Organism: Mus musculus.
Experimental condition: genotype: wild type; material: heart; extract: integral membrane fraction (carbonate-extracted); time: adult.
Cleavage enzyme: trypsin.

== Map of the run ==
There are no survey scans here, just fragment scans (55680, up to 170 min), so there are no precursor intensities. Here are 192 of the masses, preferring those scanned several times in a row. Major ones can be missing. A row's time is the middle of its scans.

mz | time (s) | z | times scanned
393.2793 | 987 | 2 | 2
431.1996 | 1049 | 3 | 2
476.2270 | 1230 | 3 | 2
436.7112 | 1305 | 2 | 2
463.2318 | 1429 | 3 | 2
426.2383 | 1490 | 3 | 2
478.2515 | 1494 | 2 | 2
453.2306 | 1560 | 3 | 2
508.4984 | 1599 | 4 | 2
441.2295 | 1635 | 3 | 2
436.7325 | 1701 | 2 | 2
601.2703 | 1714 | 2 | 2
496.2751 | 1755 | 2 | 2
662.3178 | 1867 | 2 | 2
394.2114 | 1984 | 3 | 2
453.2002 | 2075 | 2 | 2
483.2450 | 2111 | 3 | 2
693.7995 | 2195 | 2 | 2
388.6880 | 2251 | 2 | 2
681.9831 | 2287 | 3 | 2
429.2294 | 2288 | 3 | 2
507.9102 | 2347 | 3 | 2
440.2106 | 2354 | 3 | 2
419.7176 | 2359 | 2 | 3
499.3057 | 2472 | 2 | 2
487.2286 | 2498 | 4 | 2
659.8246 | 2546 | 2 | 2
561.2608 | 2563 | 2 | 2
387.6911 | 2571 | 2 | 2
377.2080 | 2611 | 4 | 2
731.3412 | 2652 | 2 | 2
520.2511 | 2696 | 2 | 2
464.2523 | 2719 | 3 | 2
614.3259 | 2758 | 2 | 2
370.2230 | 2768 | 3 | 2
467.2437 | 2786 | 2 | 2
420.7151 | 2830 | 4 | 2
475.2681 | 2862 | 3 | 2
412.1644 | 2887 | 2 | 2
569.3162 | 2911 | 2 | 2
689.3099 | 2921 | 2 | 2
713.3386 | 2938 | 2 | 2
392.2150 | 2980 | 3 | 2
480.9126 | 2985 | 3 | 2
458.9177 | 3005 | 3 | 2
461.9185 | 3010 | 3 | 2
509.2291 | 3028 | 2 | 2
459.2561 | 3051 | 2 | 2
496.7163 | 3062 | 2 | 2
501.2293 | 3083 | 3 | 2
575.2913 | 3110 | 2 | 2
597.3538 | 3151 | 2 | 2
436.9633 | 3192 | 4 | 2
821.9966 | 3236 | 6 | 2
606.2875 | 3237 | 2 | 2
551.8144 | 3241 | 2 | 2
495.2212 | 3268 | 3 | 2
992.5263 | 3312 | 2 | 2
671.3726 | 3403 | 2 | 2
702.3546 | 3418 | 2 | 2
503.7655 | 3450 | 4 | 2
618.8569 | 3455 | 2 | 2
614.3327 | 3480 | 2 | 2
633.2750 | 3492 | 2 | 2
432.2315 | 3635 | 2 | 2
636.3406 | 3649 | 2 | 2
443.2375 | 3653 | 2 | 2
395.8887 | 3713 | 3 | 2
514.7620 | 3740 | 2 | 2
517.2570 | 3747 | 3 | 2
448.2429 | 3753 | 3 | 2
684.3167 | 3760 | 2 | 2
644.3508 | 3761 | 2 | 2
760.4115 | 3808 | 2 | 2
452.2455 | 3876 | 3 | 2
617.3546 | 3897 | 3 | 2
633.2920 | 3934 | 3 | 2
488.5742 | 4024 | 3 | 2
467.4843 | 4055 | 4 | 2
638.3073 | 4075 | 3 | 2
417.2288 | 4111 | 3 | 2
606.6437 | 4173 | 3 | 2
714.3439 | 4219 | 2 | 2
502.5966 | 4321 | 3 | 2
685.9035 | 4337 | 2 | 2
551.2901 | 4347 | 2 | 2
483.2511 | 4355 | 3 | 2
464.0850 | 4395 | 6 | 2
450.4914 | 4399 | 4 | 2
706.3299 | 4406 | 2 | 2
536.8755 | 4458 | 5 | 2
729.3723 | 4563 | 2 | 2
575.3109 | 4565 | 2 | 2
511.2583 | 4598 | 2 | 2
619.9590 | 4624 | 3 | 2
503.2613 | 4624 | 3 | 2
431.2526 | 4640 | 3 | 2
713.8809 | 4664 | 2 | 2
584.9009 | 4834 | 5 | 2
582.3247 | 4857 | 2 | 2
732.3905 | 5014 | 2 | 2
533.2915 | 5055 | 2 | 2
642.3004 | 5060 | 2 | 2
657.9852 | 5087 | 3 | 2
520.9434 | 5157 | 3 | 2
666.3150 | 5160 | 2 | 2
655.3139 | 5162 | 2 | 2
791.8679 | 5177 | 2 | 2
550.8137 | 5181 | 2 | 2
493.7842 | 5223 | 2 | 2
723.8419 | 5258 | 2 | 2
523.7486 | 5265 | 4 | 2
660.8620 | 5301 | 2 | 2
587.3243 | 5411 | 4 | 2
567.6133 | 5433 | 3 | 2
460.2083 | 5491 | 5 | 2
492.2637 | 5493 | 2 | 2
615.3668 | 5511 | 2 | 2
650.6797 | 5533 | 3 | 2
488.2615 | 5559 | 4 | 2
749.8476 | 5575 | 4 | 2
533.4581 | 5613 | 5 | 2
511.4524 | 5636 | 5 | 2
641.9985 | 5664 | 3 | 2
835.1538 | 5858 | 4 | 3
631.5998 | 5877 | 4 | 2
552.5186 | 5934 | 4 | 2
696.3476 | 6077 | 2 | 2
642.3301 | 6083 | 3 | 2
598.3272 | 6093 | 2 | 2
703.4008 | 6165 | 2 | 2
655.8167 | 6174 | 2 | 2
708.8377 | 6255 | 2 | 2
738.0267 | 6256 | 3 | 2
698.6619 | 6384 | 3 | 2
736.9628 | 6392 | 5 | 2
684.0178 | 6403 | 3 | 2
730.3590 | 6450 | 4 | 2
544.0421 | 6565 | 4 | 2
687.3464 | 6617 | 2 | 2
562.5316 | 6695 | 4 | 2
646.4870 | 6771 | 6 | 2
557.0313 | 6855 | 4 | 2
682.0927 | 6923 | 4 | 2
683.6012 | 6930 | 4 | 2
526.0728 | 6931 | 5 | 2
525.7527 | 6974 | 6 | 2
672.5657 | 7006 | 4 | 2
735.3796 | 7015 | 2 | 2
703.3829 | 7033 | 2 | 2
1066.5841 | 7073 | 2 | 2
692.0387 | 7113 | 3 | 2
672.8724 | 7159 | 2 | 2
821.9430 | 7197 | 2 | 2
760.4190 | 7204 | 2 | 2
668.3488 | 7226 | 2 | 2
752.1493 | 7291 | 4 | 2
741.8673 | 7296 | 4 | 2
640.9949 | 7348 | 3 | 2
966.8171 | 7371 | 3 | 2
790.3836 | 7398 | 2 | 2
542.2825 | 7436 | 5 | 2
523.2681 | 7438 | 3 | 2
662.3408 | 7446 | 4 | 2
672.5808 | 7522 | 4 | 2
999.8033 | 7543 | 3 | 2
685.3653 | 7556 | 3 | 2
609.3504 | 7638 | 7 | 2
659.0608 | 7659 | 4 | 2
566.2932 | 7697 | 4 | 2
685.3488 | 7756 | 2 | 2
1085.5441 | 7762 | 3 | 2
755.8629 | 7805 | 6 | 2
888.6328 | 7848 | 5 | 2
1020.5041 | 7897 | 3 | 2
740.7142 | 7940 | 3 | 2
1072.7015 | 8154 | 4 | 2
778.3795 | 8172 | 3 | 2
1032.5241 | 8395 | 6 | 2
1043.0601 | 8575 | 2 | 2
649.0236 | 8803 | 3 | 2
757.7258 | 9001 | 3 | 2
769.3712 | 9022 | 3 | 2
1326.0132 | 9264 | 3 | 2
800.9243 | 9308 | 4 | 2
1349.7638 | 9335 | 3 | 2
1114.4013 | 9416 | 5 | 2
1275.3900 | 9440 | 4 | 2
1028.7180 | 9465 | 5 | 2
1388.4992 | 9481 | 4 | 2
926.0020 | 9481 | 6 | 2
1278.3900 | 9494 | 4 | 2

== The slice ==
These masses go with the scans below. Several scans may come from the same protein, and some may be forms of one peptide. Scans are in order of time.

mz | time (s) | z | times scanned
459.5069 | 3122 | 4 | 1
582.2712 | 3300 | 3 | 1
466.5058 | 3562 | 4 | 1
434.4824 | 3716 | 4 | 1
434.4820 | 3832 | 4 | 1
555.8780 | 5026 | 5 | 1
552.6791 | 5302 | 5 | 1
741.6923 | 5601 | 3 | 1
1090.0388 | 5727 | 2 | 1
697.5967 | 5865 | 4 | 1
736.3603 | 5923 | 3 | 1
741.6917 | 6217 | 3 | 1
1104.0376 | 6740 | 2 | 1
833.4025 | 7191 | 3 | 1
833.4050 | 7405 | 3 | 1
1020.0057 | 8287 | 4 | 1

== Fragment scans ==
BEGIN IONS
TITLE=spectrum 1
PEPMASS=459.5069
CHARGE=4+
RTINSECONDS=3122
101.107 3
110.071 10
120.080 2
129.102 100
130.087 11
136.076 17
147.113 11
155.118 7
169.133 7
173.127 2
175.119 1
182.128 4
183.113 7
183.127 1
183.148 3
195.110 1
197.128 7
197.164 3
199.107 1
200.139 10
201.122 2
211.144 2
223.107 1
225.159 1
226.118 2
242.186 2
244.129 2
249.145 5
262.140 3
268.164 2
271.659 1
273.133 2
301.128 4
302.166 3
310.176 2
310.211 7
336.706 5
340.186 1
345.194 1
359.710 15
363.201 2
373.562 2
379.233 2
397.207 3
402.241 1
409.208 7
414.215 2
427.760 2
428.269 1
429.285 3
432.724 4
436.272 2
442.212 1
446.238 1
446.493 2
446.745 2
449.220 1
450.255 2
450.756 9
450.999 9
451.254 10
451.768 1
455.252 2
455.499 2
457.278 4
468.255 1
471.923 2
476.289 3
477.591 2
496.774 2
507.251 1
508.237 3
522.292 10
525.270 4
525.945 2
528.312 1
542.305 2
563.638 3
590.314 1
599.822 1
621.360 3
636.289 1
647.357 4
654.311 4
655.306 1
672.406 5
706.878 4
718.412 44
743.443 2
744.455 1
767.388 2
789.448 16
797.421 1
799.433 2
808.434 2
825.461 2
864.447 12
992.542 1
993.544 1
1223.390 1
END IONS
What each peak is: 129.10 -> y(1)-H2O, 136.08 -> imm Y, 864.45 -> y(7), 147.11 -> y(1), 130.09 -> y(1)-NH3, 110.07 -> imm H, 654.31 -> y(5), 706.88 -> y(12)-H2O^2, 432.72 -> y(7)^2, 525.27 -> y(4), 647.36 -> y(11)^2, 508.24 -> y(4)-NH3, 397.21 -> y(3), 101.11 -> a(1), 563.64 -> b(14)^3, 414.22 -> int. IYH, 477.59 -> y(12)^3, 496.77 -> y(8)^2, 310.18 -> y(2), 455.50 -> precursor-NH3^4+i, 767.39 -> y(6), 825.46 -> b(7)-H2O, 455.25 -> precursor-NH3^4, 542.31 -> b(4), 242.19 -> b(2), 993.54 -> y(8)+i, 225.16 -> b(2)-NH3, 992.54 -> y(8), 271.66 -> b(4)^2, 636.29 -> y(5)-H2O, 340.19 -> int. PLE, 199.11 -> y(3)^2, 797.42 -> y(13)^2, 507.25 -> y(4)-H2O
ID: KIYHTSIKPLEQSYK
Estimated probability: 0.99

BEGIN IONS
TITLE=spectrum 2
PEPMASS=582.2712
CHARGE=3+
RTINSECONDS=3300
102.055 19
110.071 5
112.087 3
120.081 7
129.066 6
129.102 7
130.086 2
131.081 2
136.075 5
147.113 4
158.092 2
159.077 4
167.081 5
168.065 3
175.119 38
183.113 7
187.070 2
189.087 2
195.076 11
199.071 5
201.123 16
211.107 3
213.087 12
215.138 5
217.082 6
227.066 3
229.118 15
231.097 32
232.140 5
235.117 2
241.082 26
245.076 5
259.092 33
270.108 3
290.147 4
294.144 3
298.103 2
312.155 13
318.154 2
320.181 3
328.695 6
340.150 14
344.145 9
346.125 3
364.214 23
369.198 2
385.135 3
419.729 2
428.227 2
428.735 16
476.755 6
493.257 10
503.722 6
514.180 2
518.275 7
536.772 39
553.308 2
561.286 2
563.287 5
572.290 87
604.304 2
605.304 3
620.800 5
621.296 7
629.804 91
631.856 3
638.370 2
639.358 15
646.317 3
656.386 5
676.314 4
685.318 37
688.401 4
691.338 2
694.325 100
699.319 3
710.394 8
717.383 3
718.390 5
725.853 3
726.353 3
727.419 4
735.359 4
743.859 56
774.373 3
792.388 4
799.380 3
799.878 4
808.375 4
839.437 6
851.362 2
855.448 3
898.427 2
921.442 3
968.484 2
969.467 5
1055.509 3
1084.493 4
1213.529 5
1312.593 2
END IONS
What each peak is: 694.33 -> y(12)^2, 629.80 -> y(11)^2, 572.29 -> y(10)^2, 743.86 -> y(13)^2, 536.77 -> y(9)^2, 175.12 -> y(1), 685.32 -> y(12)-H2O^2, 259.09 -> b(2), 231.10 -> a(2), 241.08 -> b(2)-H2O, 364.21 -> y(6)^2, 102.06 -> a(1), 201.12 -> int. EV-CO, 428.74 -> y(7)^2, 639.36 -> y(5)-NH3, 229.12 -> int. EV, 340.15 -> b(3)-H2O, 493.26 -> y(8)^2, 344.15 -> int. VED, 710.39 -> y(6)-NH3, 621.30 -> y(11)-NH3^2, 328.70 -> y(5)^2, 839.44 -> y(7)-NH3, 217.08 -> int. SE, 563.29 -> y(10)-H2O^2, 199.07 -> int. SE-H2O, 245.08 -> int. ED, 620.80 -> y(11)-H2O^2, 656.39 -> y(5), 808.38 -> y(14)^2, 159.08 -> int. AS, 727.42 -> y(6), 290.15 -> y(2), 799.88 -> y(14)-H2O^2+i, 1055.51 -> y(9)-NH3, 112.09 -> imm R-NH3, 799.38 -> y(14)-H2O^2, 227.07 -> int. ED-H2O, 320.18 -> y(5)-NH3^2, 346.13 -> int. SEE, 211.11 -> int. EV-H2O, 419.73 -> y(7)-H2O^2, 131.08 -> int. AS-CO, 189.09 -> int. SE-CO, 638.37 -> y(5)-H2O, 158.09 -> y(1)-NH3, 968.48 -> y(8)-NH3, 187.07 -> int. DA
ID: EEVEDASEEAPLRDR
Estimated probability: 0.99

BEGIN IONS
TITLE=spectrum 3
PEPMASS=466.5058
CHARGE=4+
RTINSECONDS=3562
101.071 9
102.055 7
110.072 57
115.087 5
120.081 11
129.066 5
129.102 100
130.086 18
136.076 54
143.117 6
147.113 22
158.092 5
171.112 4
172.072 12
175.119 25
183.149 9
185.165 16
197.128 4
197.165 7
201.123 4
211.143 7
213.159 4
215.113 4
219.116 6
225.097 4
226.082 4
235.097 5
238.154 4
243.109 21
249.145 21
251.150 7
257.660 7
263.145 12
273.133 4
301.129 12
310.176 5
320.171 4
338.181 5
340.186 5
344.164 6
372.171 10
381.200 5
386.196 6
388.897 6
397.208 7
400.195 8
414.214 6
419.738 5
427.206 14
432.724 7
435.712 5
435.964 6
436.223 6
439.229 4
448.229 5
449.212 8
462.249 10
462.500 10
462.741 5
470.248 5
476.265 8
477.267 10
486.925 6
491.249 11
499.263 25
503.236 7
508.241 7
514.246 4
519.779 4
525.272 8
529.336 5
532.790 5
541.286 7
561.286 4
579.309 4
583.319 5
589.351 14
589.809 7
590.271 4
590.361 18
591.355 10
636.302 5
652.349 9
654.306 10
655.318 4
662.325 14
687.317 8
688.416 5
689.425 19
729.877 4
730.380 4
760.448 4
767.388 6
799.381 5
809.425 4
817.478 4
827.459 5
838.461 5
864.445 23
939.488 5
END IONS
What each peak is: 129.10 -> y(1)-H2O, 110.07 -> imm H, 136.08 -> imm Y, 864.45 -> y(7), 147.11 -> y(1), 130.09 -> y(1)-NH3, 263.15 -> b(4)-NH3^2, 654.31 -> y(5), 462.25 -> precursor-NH3^4, 462.50 -> precursor-NH3^4+i, 101.07 -> imm Q, 652.35 -> y(11)-H2O^2, 525.27 -> y(4), 102.06 -> imm E, 541.29 -> y(13)^3, 397.21 -> y(3), 508.24 -> y(4)-NH3, 432.72 -> y(7)^2, 767.39 -> y(6), 486.93 -> y(12)^3, 414.21 -> int. IYH, 310.18 -> y(2), 340.19 -> int. PLE, 636.30 -> y(5)-H2O, 730.38 -> y(12)^2+i, 729.88 -> y(12)^2
ID: KIYHTS(fo)IKPLEQSYK
Estimated probability: 0.30
Alternatives: K(fo)IYHTSIKPLEQSYK [0.20]; KIYHT(fo)SIKPLEQSYK [0.15]; KIYHTSIK(fo)PLEQSYK [0.15]; none of these [0.20]
The fragments leave the site open.

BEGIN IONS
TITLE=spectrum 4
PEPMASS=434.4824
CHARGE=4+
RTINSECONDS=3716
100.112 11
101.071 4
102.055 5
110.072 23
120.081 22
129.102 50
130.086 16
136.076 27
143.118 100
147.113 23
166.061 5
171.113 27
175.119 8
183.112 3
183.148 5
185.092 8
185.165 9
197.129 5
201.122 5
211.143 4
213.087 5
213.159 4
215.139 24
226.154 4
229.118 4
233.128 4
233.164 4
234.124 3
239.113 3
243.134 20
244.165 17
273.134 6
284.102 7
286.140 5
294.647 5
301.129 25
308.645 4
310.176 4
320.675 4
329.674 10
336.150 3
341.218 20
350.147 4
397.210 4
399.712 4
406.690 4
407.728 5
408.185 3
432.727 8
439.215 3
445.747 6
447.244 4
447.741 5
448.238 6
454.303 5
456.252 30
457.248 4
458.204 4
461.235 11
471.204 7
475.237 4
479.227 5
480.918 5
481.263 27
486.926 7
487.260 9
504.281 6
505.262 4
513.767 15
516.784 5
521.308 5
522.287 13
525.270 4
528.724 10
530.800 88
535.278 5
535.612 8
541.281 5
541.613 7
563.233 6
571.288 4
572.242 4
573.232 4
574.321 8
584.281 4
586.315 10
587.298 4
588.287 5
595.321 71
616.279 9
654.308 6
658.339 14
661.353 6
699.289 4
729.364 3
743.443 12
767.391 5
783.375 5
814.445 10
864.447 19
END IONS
What each peak is: 129.10 -> y(1)-H2O, 136.08 -> imm Y, 147.11 -> y(1), 110.07 -> imm H, 864.45 -> y(7), 130.09 -> y(1)-NH3, 487.26 -> y(12)^3+i, 432.73 -> y(7)^2, 486.93 -> y(12)^3, 541.61 -> y(13)^3+i, 654.31 -> y(5), 661.35 -> y(11)^2, 102.06 -> imm E, 541.28 -> y(13)^3, 767.39 -> y(6), 397.21 -> y(3), 310.18 -> y(2), 101.07 -> imm Q, 525.27 -> y(4)
ID: IYHTS(fo)IKPLEQSYK
Estimated probability: 0.20
Alternatives: IYHT(fo)SIKPLEQSYK [0.10]; IYHTSIK(fo)PLEQSYK [0.05]; none of these [0.65]
The fragments leave the site open.

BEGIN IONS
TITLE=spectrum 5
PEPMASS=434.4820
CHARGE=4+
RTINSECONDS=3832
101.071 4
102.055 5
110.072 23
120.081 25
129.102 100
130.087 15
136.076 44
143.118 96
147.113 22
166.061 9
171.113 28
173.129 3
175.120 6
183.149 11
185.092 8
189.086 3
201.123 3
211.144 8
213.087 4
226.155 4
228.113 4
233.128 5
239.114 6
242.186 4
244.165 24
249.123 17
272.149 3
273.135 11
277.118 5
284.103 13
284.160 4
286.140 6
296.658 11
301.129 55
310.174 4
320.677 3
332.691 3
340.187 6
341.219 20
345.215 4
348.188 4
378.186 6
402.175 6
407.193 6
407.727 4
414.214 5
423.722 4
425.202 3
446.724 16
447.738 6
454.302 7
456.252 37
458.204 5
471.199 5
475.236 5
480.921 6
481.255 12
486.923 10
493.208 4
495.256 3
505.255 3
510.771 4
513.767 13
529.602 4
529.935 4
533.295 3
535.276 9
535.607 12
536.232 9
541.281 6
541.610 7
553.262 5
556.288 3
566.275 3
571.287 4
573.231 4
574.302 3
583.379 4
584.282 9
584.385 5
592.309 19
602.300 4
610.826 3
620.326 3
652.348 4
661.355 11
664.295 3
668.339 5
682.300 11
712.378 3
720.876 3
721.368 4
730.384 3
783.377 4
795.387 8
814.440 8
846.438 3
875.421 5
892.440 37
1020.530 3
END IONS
Compared with scan 1, this peptide measures about 100.10 Da lighter. The peaks in common include scan 1's y(1) and y(2). Shifted by that mass, divided by the ion's charge: that scan's y(8) to 892.44 (y(7) here), y(8)^2 to 446.72 (y(7)^2 here).
What each peak is: 129.10 -> y(1)-H2O, 136.08 -> imm Y, 892.44 -> y(7), 110.07 -> imm H, 147.11 -> y(1), 446.72 -> y(7)^2, 130.09 -> y(1)-NH3, 661.36 -> y(11)^2, 682.30 -> y(5), 486.92 -> y(12)^3, 584.28 -> b(5)-H2O, 536.23 -> y(4)-NH3, 795.39 -> y(6), 402.18 -> int. YHT, 541.28 -> y(13)^3, 407.19 -> y(3)-H2O, 340.19 -> int. PLE, 414.21 -> b(3), 553.26 -> y(4), 102.06 -> imm E, 875.42 -> y(7)-NH3, 602.30 -> b(5), 101.07 -> imm Q, 510.77 -> y(8)^2, 310.17 -> y(2), 721.37 -> y(12)-NH3^2, 652.35 -> y(11)-H2O^2, 664.30 -> y(5)-H2O, 610.83 -> y(10)^2, 1020.53 -> y(8), 425.20 -> y(3), 574.30 -> a(5), 720.88 -> y(12)-H2O^2
ID: IYHTSIKPLEQS(fo)YK
Estimated probability: 0.90

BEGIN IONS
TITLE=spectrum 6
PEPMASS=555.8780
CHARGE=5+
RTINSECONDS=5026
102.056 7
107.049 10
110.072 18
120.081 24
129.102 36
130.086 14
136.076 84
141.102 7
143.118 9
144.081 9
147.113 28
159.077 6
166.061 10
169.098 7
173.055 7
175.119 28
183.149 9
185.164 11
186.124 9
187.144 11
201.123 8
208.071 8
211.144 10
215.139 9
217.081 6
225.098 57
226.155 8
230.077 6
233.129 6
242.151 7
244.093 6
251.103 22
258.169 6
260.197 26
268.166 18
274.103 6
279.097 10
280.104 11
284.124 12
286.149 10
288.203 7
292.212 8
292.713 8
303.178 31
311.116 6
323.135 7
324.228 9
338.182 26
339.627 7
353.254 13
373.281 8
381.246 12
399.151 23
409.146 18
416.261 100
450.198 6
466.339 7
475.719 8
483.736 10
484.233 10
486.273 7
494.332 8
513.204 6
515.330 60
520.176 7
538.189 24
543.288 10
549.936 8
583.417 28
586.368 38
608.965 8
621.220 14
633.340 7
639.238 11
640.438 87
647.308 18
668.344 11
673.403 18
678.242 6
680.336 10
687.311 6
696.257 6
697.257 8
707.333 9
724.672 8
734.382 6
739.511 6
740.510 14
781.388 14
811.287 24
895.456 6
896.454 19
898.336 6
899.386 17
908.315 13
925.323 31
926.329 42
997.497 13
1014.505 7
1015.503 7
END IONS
What each peak is: 416.26 -> y(3), 136.08 -> imm Y, 515.33 -> y(4), 225.10 -> b(2), 586.37 -> y(5), 303.18 -> y(2), 175.12 -> y(1), 338.18 -> b(3), 399.15 -> int. PADD, 110.07 -> imm H, 647.31 -> b(17)^3, 673.40 -> y(6), 284.12 -> int. PAD, 286.15 -> y(2)-NH3, 707.33 -> b(12)^2, 608.97 -> b(16)^3, 102.06 -> imm E, 258.17 -> y(4)^2
ID: SHIDKTLM(ox)LNEDKPADDYSAVLQR
Estimated probability: 0.90

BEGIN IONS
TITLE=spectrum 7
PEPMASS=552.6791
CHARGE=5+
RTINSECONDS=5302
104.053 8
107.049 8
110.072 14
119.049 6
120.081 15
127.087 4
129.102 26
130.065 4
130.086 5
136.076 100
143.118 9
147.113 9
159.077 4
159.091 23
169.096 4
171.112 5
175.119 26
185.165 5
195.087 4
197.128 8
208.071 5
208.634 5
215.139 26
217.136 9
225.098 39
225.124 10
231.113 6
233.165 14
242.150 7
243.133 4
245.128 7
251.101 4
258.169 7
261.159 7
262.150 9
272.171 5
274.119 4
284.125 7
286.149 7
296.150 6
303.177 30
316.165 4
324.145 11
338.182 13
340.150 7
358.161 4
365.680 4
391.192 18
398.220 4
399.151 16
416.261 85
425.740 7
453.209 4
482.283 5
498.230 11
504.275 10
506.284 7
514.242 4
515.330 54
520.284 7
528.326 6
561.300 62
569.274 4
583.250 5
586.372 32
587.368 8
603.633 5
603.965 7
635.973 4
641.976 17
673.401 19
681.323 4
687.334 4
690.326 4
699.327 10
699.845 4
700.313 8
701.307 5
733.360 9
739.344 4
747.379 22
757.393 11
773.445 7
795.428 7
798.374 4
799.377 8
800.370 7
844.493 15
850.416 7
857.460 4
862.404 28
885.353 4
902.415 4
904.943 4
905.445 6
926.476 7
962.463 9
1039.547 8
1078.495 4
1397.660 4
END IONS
Compared with scan 6, this peptide measures about 15.99 Da lighter. The peaks in common include scan 6's b(3), y(1), y(2), y(3), y(4), y(4)^2, y(5) and y(6). Shifted by that mass, divided by the ion's charge: that scan's b(16)^3 to 603.63, b(17)^3 to 641.98.
What each peak is: 136.08 -> imm Y, 416.26 -> y(3), 515.33 -> y(4), 225.10 -> b(2), 586.37 -> y(5), 303.18 -> y(2), 215.14 -> int. TL, 175.12 -> y(1), 673.40 -> y(6), 641.98 -> b(17)^3, 399.15 -> int. PADD, 110.07 -> imm H, 338.18 -> b(3), 143.12 -> int. AV-CO, 962.46 -> b(17)^2, 197.13 -> int. TL-H2O, 104.05 -> imm M, 926.48 -> b(8), 286.15 -> y(2)-NH3, 603.97 -> b(16)^3+i, 520.28 -> b(9)^2, 795.43 -> b(7), 242.15 -> int. LQ, 258.17 -> y(4)^2, 284.13 -> int. PAD, 905.45 -> b(16)^2+i, 603.63 -> b(16)^3, 208.63 -> y(3)^2, 171.11 -> int. AV, 1078.50 -> b(19)-H2O^2, 159.08 -> int. SA, 169.10 -> int. PA, 1397.66 -> b(12), 690.33 -> b(12)-H2O^2, 398.22 -> b(7)^2, 251.10 -> int. YS, 569.27 -> y(10)^2, 453.21 -> b(4), 904.94 -> b(16)^2
ID: SHIDKTLMLNEDKPADDYSAVLQR
Estimated probability: 0.99

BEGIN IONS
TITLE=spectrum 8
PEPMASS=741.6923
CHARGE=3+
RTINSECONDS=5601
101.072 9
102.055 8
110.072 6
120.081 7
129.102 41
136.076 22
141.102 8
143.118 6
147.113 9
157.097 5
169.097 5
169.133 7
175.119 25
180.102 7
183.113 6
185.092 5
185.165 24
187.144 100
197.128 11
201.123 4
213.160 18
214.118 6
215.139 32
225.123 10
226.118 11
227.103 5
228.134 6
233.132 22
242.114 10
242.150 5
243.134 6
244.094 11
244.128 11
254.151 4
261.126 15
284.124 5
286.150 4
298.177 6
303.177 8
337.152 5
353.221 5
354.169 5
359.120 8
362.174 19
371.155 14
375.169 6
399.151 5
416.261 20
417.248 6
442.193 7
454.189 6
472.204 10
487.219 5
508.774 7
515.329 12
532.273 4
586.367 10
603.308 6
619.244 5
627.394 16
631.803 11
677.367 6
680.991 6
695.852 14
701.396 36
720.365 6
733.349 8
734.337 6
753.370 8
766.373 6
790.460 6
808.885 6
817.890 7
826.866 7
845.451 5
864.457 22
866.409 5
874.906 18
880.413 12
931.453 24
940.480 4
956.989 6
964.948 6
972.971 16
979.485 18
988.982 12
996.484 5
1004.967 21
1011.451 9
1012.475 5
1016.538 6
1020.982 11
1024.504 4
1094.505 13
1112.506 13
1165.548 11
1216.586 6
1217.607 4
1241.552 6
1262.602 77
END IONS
Against scan 6, this peptide measures about 552.30 Da lighter. The peaks in common include that scan's y(1), y(2), y(3), y(4) and y(5).
What each peak is: 187.14 -> a(2), 1262.60 -> y(11), 701.40 -> y(6), 215.14 -> b(2), 175.12 -> y(1), 931.45 -> y(16)^2, 185.17 -> int. VL-CO, 136.08 -> imm Y, 233.13 -> int. LM(ox)-CO, 864.46 -> y(7), 1004.97 -> y(17)^2, 416.26 -> y(3), 362.17 -> b(3), 213.16 -> int. VL, 874.91 -> y(15)^2, 979.49 -> y(8), 972.97 -> y(17)-CH4SO^2, 261.13 -> int. LM(ox), 695.85 -> y(12)^2, 1094.51 -> y(9), 515.33 -> y(4), 244.09 -> int. NE, 197.13 -> b(2)-H2O, 244.13 -> int. DK, 631.80 -> y(11)^2, 1165.55 -> y(10), 586.37 -> y(5), 472.20 -> int. LNED, 101.07 -> imm Q, 102.06 -> imm E, 359.12 -> int. NED, 303.18 -> y(2), 753.37 -> y(13)^2, 141.10 -> int. PA-CO, 817.89 -> y(14)^2, 375.17 -> int. M(ox)LN, 298.18 -> b(3)-CH4SO, 808.89 -> y(14)-H2O^2, 228.13 -> int. LN, 399.15 -> int. PADD, 242.15 -> int. LQ, 284.12 -> int. PAD, 169.10 -> int. PA, 487.22 -> int. NEDK, 286.15 -> y(2)-NH3
ID: TLM(ox)LNEDKPADDYS(fo)AVLQR
Estimated probability: 0.90

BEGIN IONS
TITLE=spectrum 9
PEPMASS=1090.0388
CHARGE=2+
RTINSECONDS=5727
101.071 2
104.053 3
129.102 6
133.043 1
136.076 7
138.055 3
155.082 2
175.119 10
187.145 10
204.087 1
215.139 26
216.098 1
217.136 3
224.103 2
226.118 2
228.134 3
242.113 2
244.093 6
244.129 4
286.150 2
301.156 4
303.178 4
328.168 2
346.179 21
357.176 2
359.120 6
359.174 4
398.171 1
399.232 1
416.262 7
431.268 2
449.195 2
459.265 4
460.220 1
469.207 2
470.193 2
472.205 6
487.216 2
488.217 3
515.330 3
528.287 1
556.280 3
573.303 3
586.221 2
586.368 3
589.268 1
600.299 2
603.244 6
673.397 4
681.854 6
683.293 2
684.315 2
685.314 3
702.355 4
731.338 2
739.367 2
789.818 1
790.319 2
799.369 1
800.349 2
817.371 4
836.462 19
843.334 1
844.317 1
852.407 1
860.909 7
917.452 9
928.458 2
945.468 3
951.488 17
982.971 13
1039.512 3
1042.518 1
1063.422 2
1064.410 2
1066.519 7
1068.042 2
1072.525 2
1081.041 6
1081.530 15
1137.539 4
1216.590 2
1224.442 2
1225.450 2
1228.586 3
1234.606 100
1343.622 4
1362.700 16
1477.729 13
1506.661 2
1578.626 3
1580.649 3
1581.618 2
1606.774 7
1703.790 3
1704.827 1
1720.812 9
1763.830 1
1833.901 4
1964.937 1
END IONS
Relative to scan 7, the neutral mass is about 580.30 Da lighter. The peaks in common include scan 7's y(1), y(2), y(3), y(4), y(5) and y(6). Moved by the same mass: that scan's b(7) to 215.14 (b(2) here), b(8) to 346.18 (b(3) here), b(12) to 817.37 (b(7) here).
What each peak is: 1234.61 -> y(11), 215.14 -> b(2), 346.18 -> b(3), 836.46 -> y(7), 951.49 -> y(8), 1362.70 -> y(12), 1081.53 -> precursor-NH3^2, 1477.73 -> y(13), 982.97 -> y(17)^2, 187.15 -> a(2), 175.12 -> y(1), 1720.81 -> y(15), 917.45 -> y(16)^2, 860.91 -> y(15)^2, 416.26 -> y(3), 1066.52 -> y(9), 1606.77 -> y(14), 136.08 -> imm Y, 1081.04 -> precursor-H2O^2, 681.85 -> y(12)^2, 244.09 -> int. NE, 472.21 -> int. LNED, 359.12 -> int. NED, 817.37 -> b(7), 702.36 -> b(6), 1137.54 -> y(10), 459.27 -> b(4), 359.17 -> int. MLN, 244.13 -> int. DK, 303.18 -> y(2), 1343.62 -> b(12), 1833.90 -> y(16), 673.40 -> y(6), 104.05 -> imm M, 1228.59 -> b(11), 685.31 -> b(6)-NH3, 515.33 -> y(4), 1703.79 -> y(15)-NH3, 945.47 -> b(8), 488.22 -> int. MLNE, 556.28 -> b(5)-NH3, 228.13 -> int. LN, 1039.51 -> y(18)^2, 586.37 -> y(5), 573.30 -> b(5), 487.22 -> int. NEDK, 739.37 -> y(13)^2, 357.18 -> int. LNE, 101.07 -> imm Q, 1216.59 -> y(11)-H2O, 800.35 -> b(7)-NH3, 286.15 -> y(2)-NH3, 431.27 -> a(4), 328.17 -> b(3)-H2O, 1506.66 -> b(13), 1763.83 -> b(16), 1042.52 -> b(9), 852.41 -> y(15)-NH3^2, 1964.94 -> y(17), 799.37 -> b(7)-H2O, 399.23 -> y(3)-NH3, 216.10 -> int. NE-CO
ID: TLMLNEDKPADDYSAVLQR
Estimated probability: 0.99

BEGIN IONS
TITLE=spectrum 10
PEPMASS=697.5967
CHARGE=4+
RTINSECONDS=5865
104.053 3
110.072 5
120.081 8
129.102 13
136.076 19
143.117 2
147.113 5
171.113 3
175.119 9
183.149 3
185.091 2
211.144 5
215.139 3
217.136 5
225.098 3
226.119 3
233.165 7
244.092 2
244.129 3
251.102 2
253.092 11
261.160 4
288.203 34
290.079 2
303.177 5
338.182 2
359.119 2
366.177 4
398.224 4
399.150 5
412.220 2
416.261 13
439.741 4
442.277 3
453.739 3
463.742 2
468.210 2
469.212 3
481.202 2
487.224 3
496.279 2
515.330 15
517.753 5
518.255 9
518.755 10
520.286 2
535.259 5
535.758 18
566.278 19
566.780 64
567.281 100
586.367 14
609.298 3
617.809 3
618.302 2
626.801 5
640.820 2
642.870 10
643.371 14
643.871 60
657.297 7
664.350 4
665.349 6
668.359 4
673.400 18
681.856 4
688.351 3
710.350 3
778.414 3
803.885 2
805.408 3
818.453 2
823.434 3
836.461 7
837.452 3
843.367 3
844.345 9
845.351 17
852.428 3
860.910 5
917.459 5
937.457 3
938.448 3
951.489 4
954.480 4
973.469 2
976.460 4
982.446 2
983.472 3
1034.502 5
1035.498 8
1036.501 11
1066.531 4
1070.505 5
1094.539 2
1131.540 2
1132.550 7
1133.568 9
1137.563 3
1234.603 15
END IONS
Relative to scan 7, this peptide measures about 28.00 Da heavier. Recurring here: scan 7's y(1), y(2), y(3), y(4), y(5) and y(6). Moved by the same mass, divided by the ion's charge: that scan's b(2) to 253.09, b(3) to 366.18, b(4) to 481.20, b(7) to 823.43, b(7)^2 to 412.22.
What each peak is: 136.08 -> imm Y, 673.40 -> y(6), 1234.60 -> y(11), 515.33 -> y(4), 586.37 -> y(5), 416.26 -> y(3), 253.09 -> b(2), 175.12 -> y(1), 836.46 -> y(7), 917.46 -> y(16)^2, 303.18 -> y(2), 860.91 -> y(15)^2, 110.07 -> imm H, 399.15 -> int. PADD, 954.48 -> b(8), 951.49 -> y(8), 1066.53 -> y(9), 681.86 -> y(12)^2, 366.18 -> b(3), 976.46 -> b(17)^2, 823.43 -> b(7), 104.05 -> imm M, 617.81 -> y(11)^2, 225.10 -> a(2), 609.30 -> b(5), 710.35 -> b(6), 805.41 -> b(7)-H2O, 937.46 -> b(8)-NH3, 1137.56 -> y(10), 852.43 -> b(15)-H2O^2, 359.12 -> int. NED, 481.20 -> b(4), 803.89 -> y(14)^2, 412.22 -> b(7)^2, 818.45 -> y(7)-H2O, 338.18 -> a(3)
ID: (fo)-SHIDKTLMLNEDKPADDYSAVLQR
Estimated probability: 0.55
Alternatives: S(fo)HIDKTLMLNEDKPADDYSAVLQR [0.30]; none of these [0.15]
The fragments leave the site open.

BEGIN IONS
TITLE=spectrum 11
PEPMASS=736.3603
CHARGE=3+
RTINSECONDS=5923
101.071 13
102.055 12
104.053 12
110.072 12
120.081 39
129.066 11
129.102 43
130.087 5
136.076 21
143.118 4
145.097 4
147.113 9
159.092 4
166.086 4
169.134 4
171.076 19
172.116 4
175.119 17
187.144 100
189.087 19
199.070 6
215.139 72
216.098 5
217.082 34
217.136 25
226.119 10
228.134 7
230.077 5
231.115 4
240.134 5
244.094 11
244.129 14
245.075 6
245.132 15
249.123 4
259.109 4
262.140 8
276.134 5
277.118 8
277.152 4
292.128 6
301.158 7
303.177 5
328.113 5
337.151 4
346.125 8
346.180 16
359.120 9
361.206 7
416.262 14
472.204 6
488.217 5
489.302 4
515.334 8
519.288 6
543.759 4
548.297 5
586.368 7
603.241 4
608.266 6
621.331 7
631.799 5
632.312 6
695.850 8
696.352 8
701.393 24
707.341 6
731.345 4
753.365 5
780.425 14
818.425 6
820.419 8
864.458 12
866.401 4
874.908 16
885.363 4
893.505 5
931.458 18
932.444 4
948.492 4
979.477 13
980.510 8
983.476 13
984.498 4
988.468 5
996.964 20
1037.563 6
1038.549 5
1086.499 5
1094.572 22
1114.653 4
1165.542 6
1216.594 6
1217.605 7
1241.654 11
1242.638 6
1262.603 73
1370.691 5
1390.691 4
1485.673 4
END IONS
Relative to scan 8, the neutral mass is about 16.00 Da lighter. The peaks in common include scan 8's y(8), y(10), y(11), y(11)^2, y(12)^2, y(13)^2, y(15)^2 and y(16)^2. Shifted by that mass, divided by the ion's charge: scan 8's b(3) to 346.18, y(17)^2 to 996.96.
What each peak is: 187.14 -> a(2), 1262.60 -> y(11), 215.14 -> b(2), 217.08 -> int. ED-CO, 217.14 -> int. LM-CO, 701.39 -> y(6), 136.08 -> imm Y, 996.96 -> y(17)^2, 931.46 -> y(16)^2, 175.12 -> y(1), 346.18 -> b(3), 874.91 -> y(15)^2, 245.13 -> int. LM, 244.13 -> int. DK, 416.26 -> y(3), 101.07 -> imm Q, 979.48 -> y(8), 864.46 -> y(7), 104.05 -> imm M, 102.06 -> imm E, 244.09 -> int. NE, 359.12 -> int. NED, 696.35 -> y(12)^2+i, 515.33 -> y(4), 695.85 -> y(12)^2, 586.37 -> y(5), 228.13 -> int. LN, 1165.54 -> y(10), 472.20 -> int. LNED, 245.08 -> int. ED, 631.80 -> y(11)^2, 303.18 -> y(2), 988.47 -> y(17)-NH3^2, 753.37 -> y(13)^2, 488.22 -> int. MLNE, 216.10 -> int. NE-CO, 866.40 -> y(15)-NH3^2, 1390.69 -> y(12)
ID: TLMLNEDKPADDYS(fo)AVLQR
Estimated probability: 0.90

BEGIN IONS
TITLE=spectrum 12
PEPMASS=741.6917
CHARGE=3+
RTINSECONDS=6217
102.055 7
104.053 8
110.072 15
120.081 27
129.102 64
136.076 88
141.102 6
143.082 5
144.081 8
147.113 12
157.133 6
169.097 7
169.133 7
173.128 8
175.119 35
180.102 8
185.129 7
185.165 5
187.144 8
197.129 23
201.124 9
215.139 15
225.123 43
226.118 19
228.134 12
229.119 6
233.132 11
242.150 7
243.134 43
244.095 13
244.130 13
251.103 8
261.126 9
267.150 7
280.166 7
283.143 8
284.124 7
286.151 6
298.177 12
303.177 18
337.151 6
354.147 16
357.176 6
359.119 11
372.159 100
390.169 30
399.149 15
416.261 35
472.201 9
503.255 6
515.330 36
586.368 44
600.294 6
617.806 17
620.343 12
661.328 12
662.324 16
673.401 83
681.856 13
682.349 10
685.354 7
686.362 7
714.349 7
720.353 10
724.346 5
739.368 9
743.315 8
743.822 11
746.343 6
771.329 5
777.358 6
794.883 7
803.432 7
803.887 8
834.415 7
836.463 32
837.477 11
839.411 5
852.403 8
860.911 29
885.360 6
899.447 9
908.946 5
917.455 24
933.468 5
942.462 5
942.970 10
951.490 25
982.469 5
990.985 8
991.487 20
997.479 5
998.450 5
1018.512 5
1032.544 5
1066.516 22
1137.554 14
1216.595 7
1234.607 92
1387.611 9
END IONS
The same precursor as scan 8, but 10 min later. A modification may sit on another residue here, which would move the fragments between the two sites. Shared peaks include scan 8's y(1), y(2), y(3), y(4) and y(5).
What each peak is: 372.16 -> b(3)-H2O, 1234.61 -> y(11), 136.08 -> imm Y, 673.40 -> y(6), 586.37 -> y(5), 243.13 -> b(2), 225.12 -> b(2)-H2O, 515.33 -> y(4), 416.26 -> y(3), 175.12 -> y(1), 836.46 -> y(7), 390.17 -> b(3), 860.91 -> y(15)^2, 951.49 -> y(8), 917.46 -> y(16)^2, 1066.52 -> y(9), 303.18 -> y(2), 617.81 -> y(11)^2, 399.15 -> int. PADD, 215.14 -> a(2), 1137.55 -> y(10), 681.86 -> y(12)^2, 244.13 -> int. DK, 244.10 -> int. NE, 228.13 -> int. LN, 359.12 -> int. NED, 233.13 -> int. LM(ox)-CO, 739.37 -> y(13)^2, 472.20 -> int. LNED, 261.13 -> int. LM(ox), 1387.61 -> b(12), 852.40 -> y(15)-NH3^2, 251.10 -> int. YS, 104.05 -> imm M, 803.89 -> y(14)^2, 284.12 -> int. PAD, 794.88 -> y(14)-H2O^2, 1216.60 -> y(11)-H2O, 242.15 -> int. LQ, 169.10 -> int. PA, 102.06 -> a(1), 286.15 -> y(2)-NH3, 141.10 -> int. PA-CO, 357.18 -> int. LNE, 503.26 -> b(4), 746.34 -> b(6), 908.95 -> y(16)-NH3^2
ID: (fo)-TLM(ox)LNEDKPADDYSAVLQR
Estimated probability: 0.75
Alternatives: T(fo)LM(ox)LNEDKPADDYSAVLQR [0.15]
The fragments leave the site open.

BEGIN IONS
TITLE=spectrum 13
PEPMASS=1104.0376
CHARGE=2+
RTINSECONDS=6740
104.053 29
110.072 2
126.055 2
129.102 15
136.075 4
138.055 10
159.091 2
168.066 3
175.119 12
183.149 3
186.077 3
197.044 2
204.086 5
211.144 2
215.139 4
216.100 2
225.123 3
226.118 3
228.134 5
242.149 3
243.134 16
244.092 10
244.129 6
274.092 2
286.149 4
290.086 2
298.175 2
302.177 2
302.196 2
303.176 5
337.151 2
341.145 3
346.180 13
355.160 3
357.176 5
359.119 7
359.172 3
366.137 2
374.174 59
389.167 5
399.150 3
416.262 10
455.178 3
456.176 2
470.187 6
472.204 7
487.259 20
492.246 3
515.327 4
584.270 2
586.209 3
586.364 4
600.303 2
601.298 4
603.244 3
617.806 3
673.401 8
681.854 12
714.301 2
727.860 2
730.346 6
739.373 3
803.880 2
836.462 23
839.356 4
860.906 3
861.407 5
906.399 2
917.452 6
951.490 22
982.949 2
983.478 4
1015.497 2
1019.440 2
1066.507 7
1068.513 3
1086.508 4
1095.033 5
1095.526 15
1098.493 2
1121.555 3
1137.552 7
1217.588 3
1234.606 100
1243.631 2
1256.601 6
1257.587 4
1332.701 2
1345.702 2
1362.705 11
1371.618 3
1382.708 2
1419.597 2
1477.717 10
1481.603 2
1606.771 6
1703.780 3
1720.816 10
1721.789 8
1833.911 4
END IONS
Same neutral mass as scan 11, in a different charge state, but 14 min later. A modification may sit on another residue here, which would move the fragments between the two sites. Shared peaks include scan 11's y(1), y(2), y(3), y(4) and y(5).
What each peak is: 1234.61 -> y(11), 374.17 -> b(3), 104.05 -> imm M, 836.46 -> y(7), 951.49 -> y(8), 487.26 -> b(4), 243.13 -> b(2), 1095.53 -> precursor-NH3^2, 346.18 -> a(3), 175.12 -> y(1), 681.85 -> y(12)^2, 1362.71 -> y(12), 1720.82 -> y(15), 416.26 -> y(3), 1477.72 -> y(13), 244.09 -> int. NE, 673.40 -> y(6), 1066.51 -> y(9), 1137.55 -> y(10), 472.20 -> int. LNED, 359.12 -> int. NED, 730.35 -> b(6), 244.13 -> int. DK, 917.45 -> y(16)^2, 1256.60 -> b(11), 1606.77 -> y(14), 303.18 -> y(2), 357.18 -> int. LNE, 1095.03 -> precursor-H2O^2, 861.41 -> y(15)^2+i, 228.13 -> int. LN, 586.36 -> y(5), 601.30 -> b(5), 136.08 -> imm Y, 286.15 -> y(2)-NH3, 515.33 -> y(4), 1833.91 -> y(16), 215.14 -> a(2), 860.91 -> y(15)^2, 1703.78 -> y(15)-NH3, 1217.59 -> y(11)-NH3, 359.17 -> int. MLN, 1371.62 -> b(12), 242.15 -> int. LQ, 617.81 -> y(11)^2, 225.12 -> b(2)-H2O, 399.15 -> int. PADD, 739.37 -> y(13)^2, 584.27 -> b(5)-NH3, 803.88 -> y(14)^2, 216.10 -> int. NE-CO
ID: (fo)-TLMLNEDKPADDYSAVLQR
Estimated probability: 0.80
Alternatives: T(fo)LMLNEDKPADDYSAVLQR [0.05]
The fragments leave the site open.

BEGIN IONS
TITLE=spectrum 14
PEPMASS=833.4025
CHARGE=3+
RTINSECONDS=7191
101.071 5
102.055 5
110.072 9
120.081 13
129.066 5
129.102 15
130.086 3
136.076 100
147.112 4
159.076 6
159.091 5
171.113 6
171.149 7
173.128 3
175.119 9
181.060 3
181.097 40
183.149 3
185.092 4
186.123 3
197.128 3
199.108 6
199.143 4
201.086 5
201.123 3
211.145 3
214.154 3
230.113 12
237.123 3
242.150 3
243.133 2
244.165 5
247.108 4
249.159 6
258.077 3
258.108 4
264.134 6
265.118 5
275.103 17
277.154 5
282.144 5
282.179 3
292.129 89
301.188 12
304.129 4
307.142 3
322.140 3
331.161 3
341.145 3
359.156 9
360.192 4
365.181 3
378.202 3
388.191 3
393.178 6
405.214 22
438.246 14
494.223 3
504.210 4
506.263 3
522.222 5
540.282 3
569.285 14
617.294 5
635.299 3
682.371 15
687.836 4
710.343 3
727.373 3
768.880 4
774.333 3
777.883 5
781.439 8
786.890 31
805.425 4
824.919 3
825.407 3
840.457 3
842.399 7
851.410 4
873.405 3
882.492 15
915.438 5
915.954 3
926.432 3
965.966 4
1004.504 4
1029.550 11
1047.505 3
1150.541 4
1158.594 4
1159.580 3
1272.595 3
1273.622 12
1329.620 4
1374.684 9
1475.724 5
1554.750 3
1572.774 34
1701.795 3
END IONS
What each peak is: 136.08 -> imm Y, 292.13 -> b(2), 181.10 -> int. PT-H2O, 1572.77 -> y(14), 786.89 -> y(14)^2, 405.21 -> b(3), 275.10 -> b(2)-NH3, 882.49 -> y(8), 682.37 -> y(6), 129.10 -> y(1)-H2O, 438.25 -> y(4), 569.29 -> y(5), 120.08 -> imm F, 1273.62 -> y(11), 301.19 -> y(3), 230.11 -> int. TGA, 1029.55 -> y(9), 110.07 -> imm H, 1374.68 -> y(12), 359.16 -> int. TGAE, 781.44 -> y(7), 842.40 -> y(15)-H2O^2, 249.16 -> int. LY-CO, 171.11 -> int. PT-CO, 393.18 -> int. YTGA, 159.08 -> int. TG, 199.11 -> int. PT, 264.13 -> a(2), 101.07 -> imm Q, 102.06 -> imm E, 777.88 -> y(14)-H2O^2, 1475.72 -> y(13), 201.09 -> int. AE, 244.17 -> y(2), 129.07 -> int. GA, 277.15 -> int. LY, 265.12 -> int. YT, 915.44 -> y(17)^2, 147.11 -> y(1), 851.41 -> y(15)^2, 1158.59 -> y(10), 304.13 -> int. YTG-H2O, 965.97 -> y(18)^2, 258.11 -> int. GAE, 247.11 -> int. YT-H2O, 687.84 -> y(12)^2, 360.19 -> int. LYT-H2O, 506.26 -> int. QLYT, 1554.75 -> y(14)-H2O, 130.09 -> y(1)-NH3, 322.14 -> int. YTG, 173.13 -> int. TV-CO, 242.15 -> int. QL, 214.15 -> int. QL-CO, 926.43 -> b(8), 388.19 -> b(3)-NH3, 378.20 -> int. LYT, 1701.80 -> y(15), 201.12 -> int. TV, 237.12 -> int. YT-CO, 1047.51 -> y(19)^2
ID: YQLYTGAEPTTS(fo)EFTVLMHGPK
Estimated probability: 0.90

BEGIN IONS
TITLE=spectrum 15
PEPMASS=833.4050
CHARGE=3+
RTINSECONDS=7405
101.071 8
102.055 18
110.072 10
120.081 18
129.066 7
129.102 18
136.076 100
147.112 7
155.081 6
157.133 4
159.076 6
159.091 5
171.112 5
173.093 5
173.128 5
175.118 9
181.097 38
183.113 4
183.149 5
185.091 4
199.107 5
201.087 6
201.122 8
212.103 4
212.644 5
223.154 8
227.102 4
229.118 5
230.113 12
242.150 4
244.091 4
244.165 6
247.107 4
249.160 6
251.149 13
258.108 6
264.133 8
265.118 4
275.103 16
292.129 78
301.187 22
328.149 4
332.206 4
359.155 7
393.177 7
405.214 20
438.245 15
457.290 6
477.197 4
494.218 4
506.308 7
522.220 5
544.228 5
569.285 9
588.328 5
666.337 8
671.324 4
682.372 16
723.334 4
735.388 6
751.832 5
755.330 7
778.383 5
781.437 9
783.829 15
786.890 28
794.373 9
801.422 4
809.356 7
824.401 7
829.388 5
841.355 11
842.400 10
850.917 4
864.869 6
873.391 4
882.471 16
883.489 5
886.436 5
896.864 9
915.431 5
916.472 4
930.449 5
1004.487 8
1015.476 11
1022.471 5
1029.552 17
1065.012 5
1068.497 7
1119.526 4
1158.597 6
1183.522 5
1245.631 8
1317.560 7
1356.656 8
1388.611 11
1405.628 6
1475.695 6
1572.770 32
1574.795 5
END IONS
Same precursor as scan 14, but 4 min later. A modification may sit on another residue here, which would move the fragments between the two sites. Recurring here: that scan's y(5), y(6), y(7), y(9), y(10), y(14), y(14)^2 and y(17)^2.
What each peak is: 136.08 -> imm Y, 292.13 -> b(2), 181.10 -> int. PT-H2O, 1572.77 -> y(14), 786.89 -> y(14)^2, 301.19 -> y(3), 405.21 -> b(3), 102.06 -> imm E, 129.10 -> y(1)-H2O, 120.08 -> imm F, 1029.55 -> y(9), 682.37 -> y(6), 275.10 -> b(2)-NH3, 438.25 -> y(4), 230.11 -> int. TGA, 110.07 -> imm H, 842.40 -> y(15)-H2O^2, 569.29 -> y(5), 781.44 -> y(7), 101.07 -> imm Q, 1356.66 -> y(12)-H2O, 264.13 -> a(2), 1245.63 -> y(11), 201.12 -> int. TV, 147.11 -> y(1), 359.16 -> int. TGAE, 129.07 -> int. GA, 393.18 -> int. YTGA, 1158.60 -> y(10), 159.08 -> int. TG, 258.11 -> int. GAE, 155.08 -> int. GP, 244.17 -> y(2), 201.09 -> int. AE, 171.11 -> int. PT-CO, 915.43 -> y(17)^2, 544.23 -> int. PTT(fo)SE, 173.09 -> int. AE-CO, 173.13 -> int. TV-CO, 778.38 -> y(14)-NH3^2, 199.11 -> int. PT, 212.10 -> int. TGA-H2O, 183.11 -> int. TV-H2O, 227.10 -> int. EP, 247.11 -> int. YT-H2O, 328.15 -> int. EPT, 265.12 -> int. YT, 242.15 -> int. QL
ID: YQLYTGAEPTT(fo)SEFTVLMHGPK
Estimated probability: 0.65
Alternatives: YQLYTGAEPT(fo)TSEFTVLMHGPK [0.20]; YQLYTGAEPTTS(fo)EFTVLMHGPK [0.05]
The fragments leave the site open.

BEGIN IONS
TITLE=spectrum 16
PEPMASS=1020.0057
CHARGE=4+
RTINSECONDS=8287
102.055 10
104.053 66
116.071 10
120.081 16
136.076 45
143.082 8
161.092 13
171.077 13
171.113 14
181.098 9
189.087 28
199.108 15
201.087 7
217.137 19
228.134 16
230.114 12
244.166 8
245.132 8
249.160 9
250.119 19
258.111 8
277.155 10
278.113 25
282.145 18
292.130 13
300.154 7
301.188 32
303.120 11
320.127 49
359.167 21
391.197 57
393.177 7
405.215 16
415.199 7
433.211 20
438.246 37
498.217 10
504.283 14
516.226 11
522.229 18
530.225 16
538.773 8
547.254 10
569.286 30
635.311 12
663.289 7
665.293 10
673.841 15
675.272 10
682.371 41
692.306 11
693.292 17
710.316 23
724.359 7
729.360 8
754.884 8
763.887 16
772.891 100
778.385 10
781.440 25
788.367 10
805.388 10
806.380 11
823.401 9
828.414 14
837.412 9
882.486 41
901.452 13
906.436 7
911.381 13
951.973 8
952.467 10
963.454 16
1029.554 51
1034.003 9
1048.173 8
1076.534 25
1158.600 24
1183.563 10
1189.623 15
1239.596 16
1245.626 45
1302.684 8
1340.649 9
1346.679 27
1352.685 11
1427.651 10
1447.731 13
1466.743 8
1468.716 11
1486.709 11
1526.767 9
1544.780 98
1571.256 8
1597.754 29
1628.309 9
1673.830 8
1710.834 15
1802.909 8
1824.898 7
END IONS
Compared with scan 14, the neutral mass is about 1578.81 Da heavier. Recurring here: scan 14's y(3), y(4), y(5), y(6), y(7), y(8), y(9) and y(10).
What each peak is: 772.89 -> y(14)^2, 1544.78 -> y(14), 104.05 -> imm M, 391.20 -> int. INY, 1029.55 -> y(9), 320.13 -> b(3), 1245.63 -> y(11), 136.08 -> imm Y, 682.37 -> y(6), 882.49 -> y(8), 438.25 -> y(4), 301.19 -> y(3), 569.29 -> y(5), 189.09 -> b(2), 1346.68 -> y(12), 781.44 -> y(7), 278.11 -> int. NY, 1158.60 -> y(10), 710.32 -> b(6), 433.21 -> b(4), 250.12 -> int. NY-CO, 217.14 -> int. MI-CO, 282.15 -> int. GLE-H2O, 693.29 -> b(6)-NH3, 530.23 -> b(5)-NH3, 228.13 -> int. IN, 405.22 -> a(4), 763.89 -> y(14)-H2O^2, 120.08 -> imm F, 199.11 -> int. PT, 673.84 -> y(12)^2, 171.11 -> int. LG, 504.28 -> int. INYL, 828.41 -> y(15)-H2O^2, 161.09 -> a(2), 901.45 -> y(17)^2, 1447.73 -> y(13), 171.08 -> b(2)-H2O, 292.13 -> a(3), 230.11 -> int. TGA, 692.31 -> b(6)-H2O, 806.38 -> b(7)-NH3, 516.23 -> int. PTTSE, 102.06 -> imm E, 277.16 -> int. YL, 952.47 -> y(18)^2+i, 805.39 -> b(7)-H2O, 547.25 -> b(5), 823.40 -> b(7), 181.10 -> int. PT-H2O, 837.41 -> y(15)^2, 249.16 -> int. YL-CO, 1526.77 -> y(14)-H2O, 244.17 -> y(2), 245.13 -> int. MI, 1571.26 -> y(28)^2, 1673.83 -> y(15), 258.11 -> int. GAE, 951.97 -> y(18)^2, 201.09 -> int. AE, 300.15 -> int. GLE, 724.36 -> y(13)^2, 415.20 -> b(4)-H2O, 393.18 -> int. YTGA
ID: STMINYLLGLEDTRYQLYTGAEPTTSEFTVLMHGPK
Estimated probability: 0.99

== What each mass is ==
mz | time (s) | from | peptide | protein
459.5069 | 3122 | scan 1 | KIYHTSIKPLEQSYK | Srl
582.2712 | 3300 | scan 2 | EEVEDASEEAPLRDR | a variant or close relative of Srl
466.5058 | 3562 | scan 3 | KIYHTS(fo)IKPLEQSYK (site uncertain) | Srl
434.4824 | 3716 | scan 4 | IYHTS(fo)IKPLEQSYK (only a guess) | Srl, if the peptide is right
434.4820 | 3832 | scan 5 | IYHTSIKPLEQS(fo)YK | Srl
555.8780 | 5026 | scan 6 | SHIDKTLM(ox)LNEDKPADDYSAVLQR | Srl
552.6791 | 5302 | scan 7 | SHIDKTLMLNEDKPADDYSAVLQR | Srl
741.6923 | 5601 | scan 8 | TLM(ox)LNEDKPADDYS(fo)AVLQR | Srl
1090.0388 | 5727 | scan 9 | TLMLNEDKPADDYSAVLQR | Srl
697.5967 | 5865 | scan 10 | (fo)-SHIDKTLMLNEDKPADDYSAVLQR (site uncertain) | Srl
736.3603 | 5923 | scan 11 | TLMLNEDKPADDYS(fo)AVLQR | Srl
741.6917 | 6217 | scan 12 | (fo)-TLM(ox)LNEDKPADDYSAVLQR (site uncertain) | Srl
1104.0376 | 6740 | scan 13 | (fo)-TLMLNEDKPADDYSAVLQR (site uncertain) | Srl
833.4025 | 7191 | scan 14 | YQLYTGAEPTTS(fo)EFTVLMHGPK | Srl
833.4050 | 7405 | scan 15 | YQLYTGAEPTT(fo)SEFTVLMHGPK (site uncertain) | Srl
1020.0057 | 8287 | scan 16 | STMINYLLGLEDTRYQLYTGAEPTTSEFTVLMHGPK | Srl

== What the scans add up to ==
- Scans 1, 2, 3, 5, 6, 7, 8, 9, 10, 11, 12, 13, 14, 15 and 16: 7 peptides of Sarcalumenin (Srl, Q7TQ48) or of its close relatives. Scan 4 may belong here too.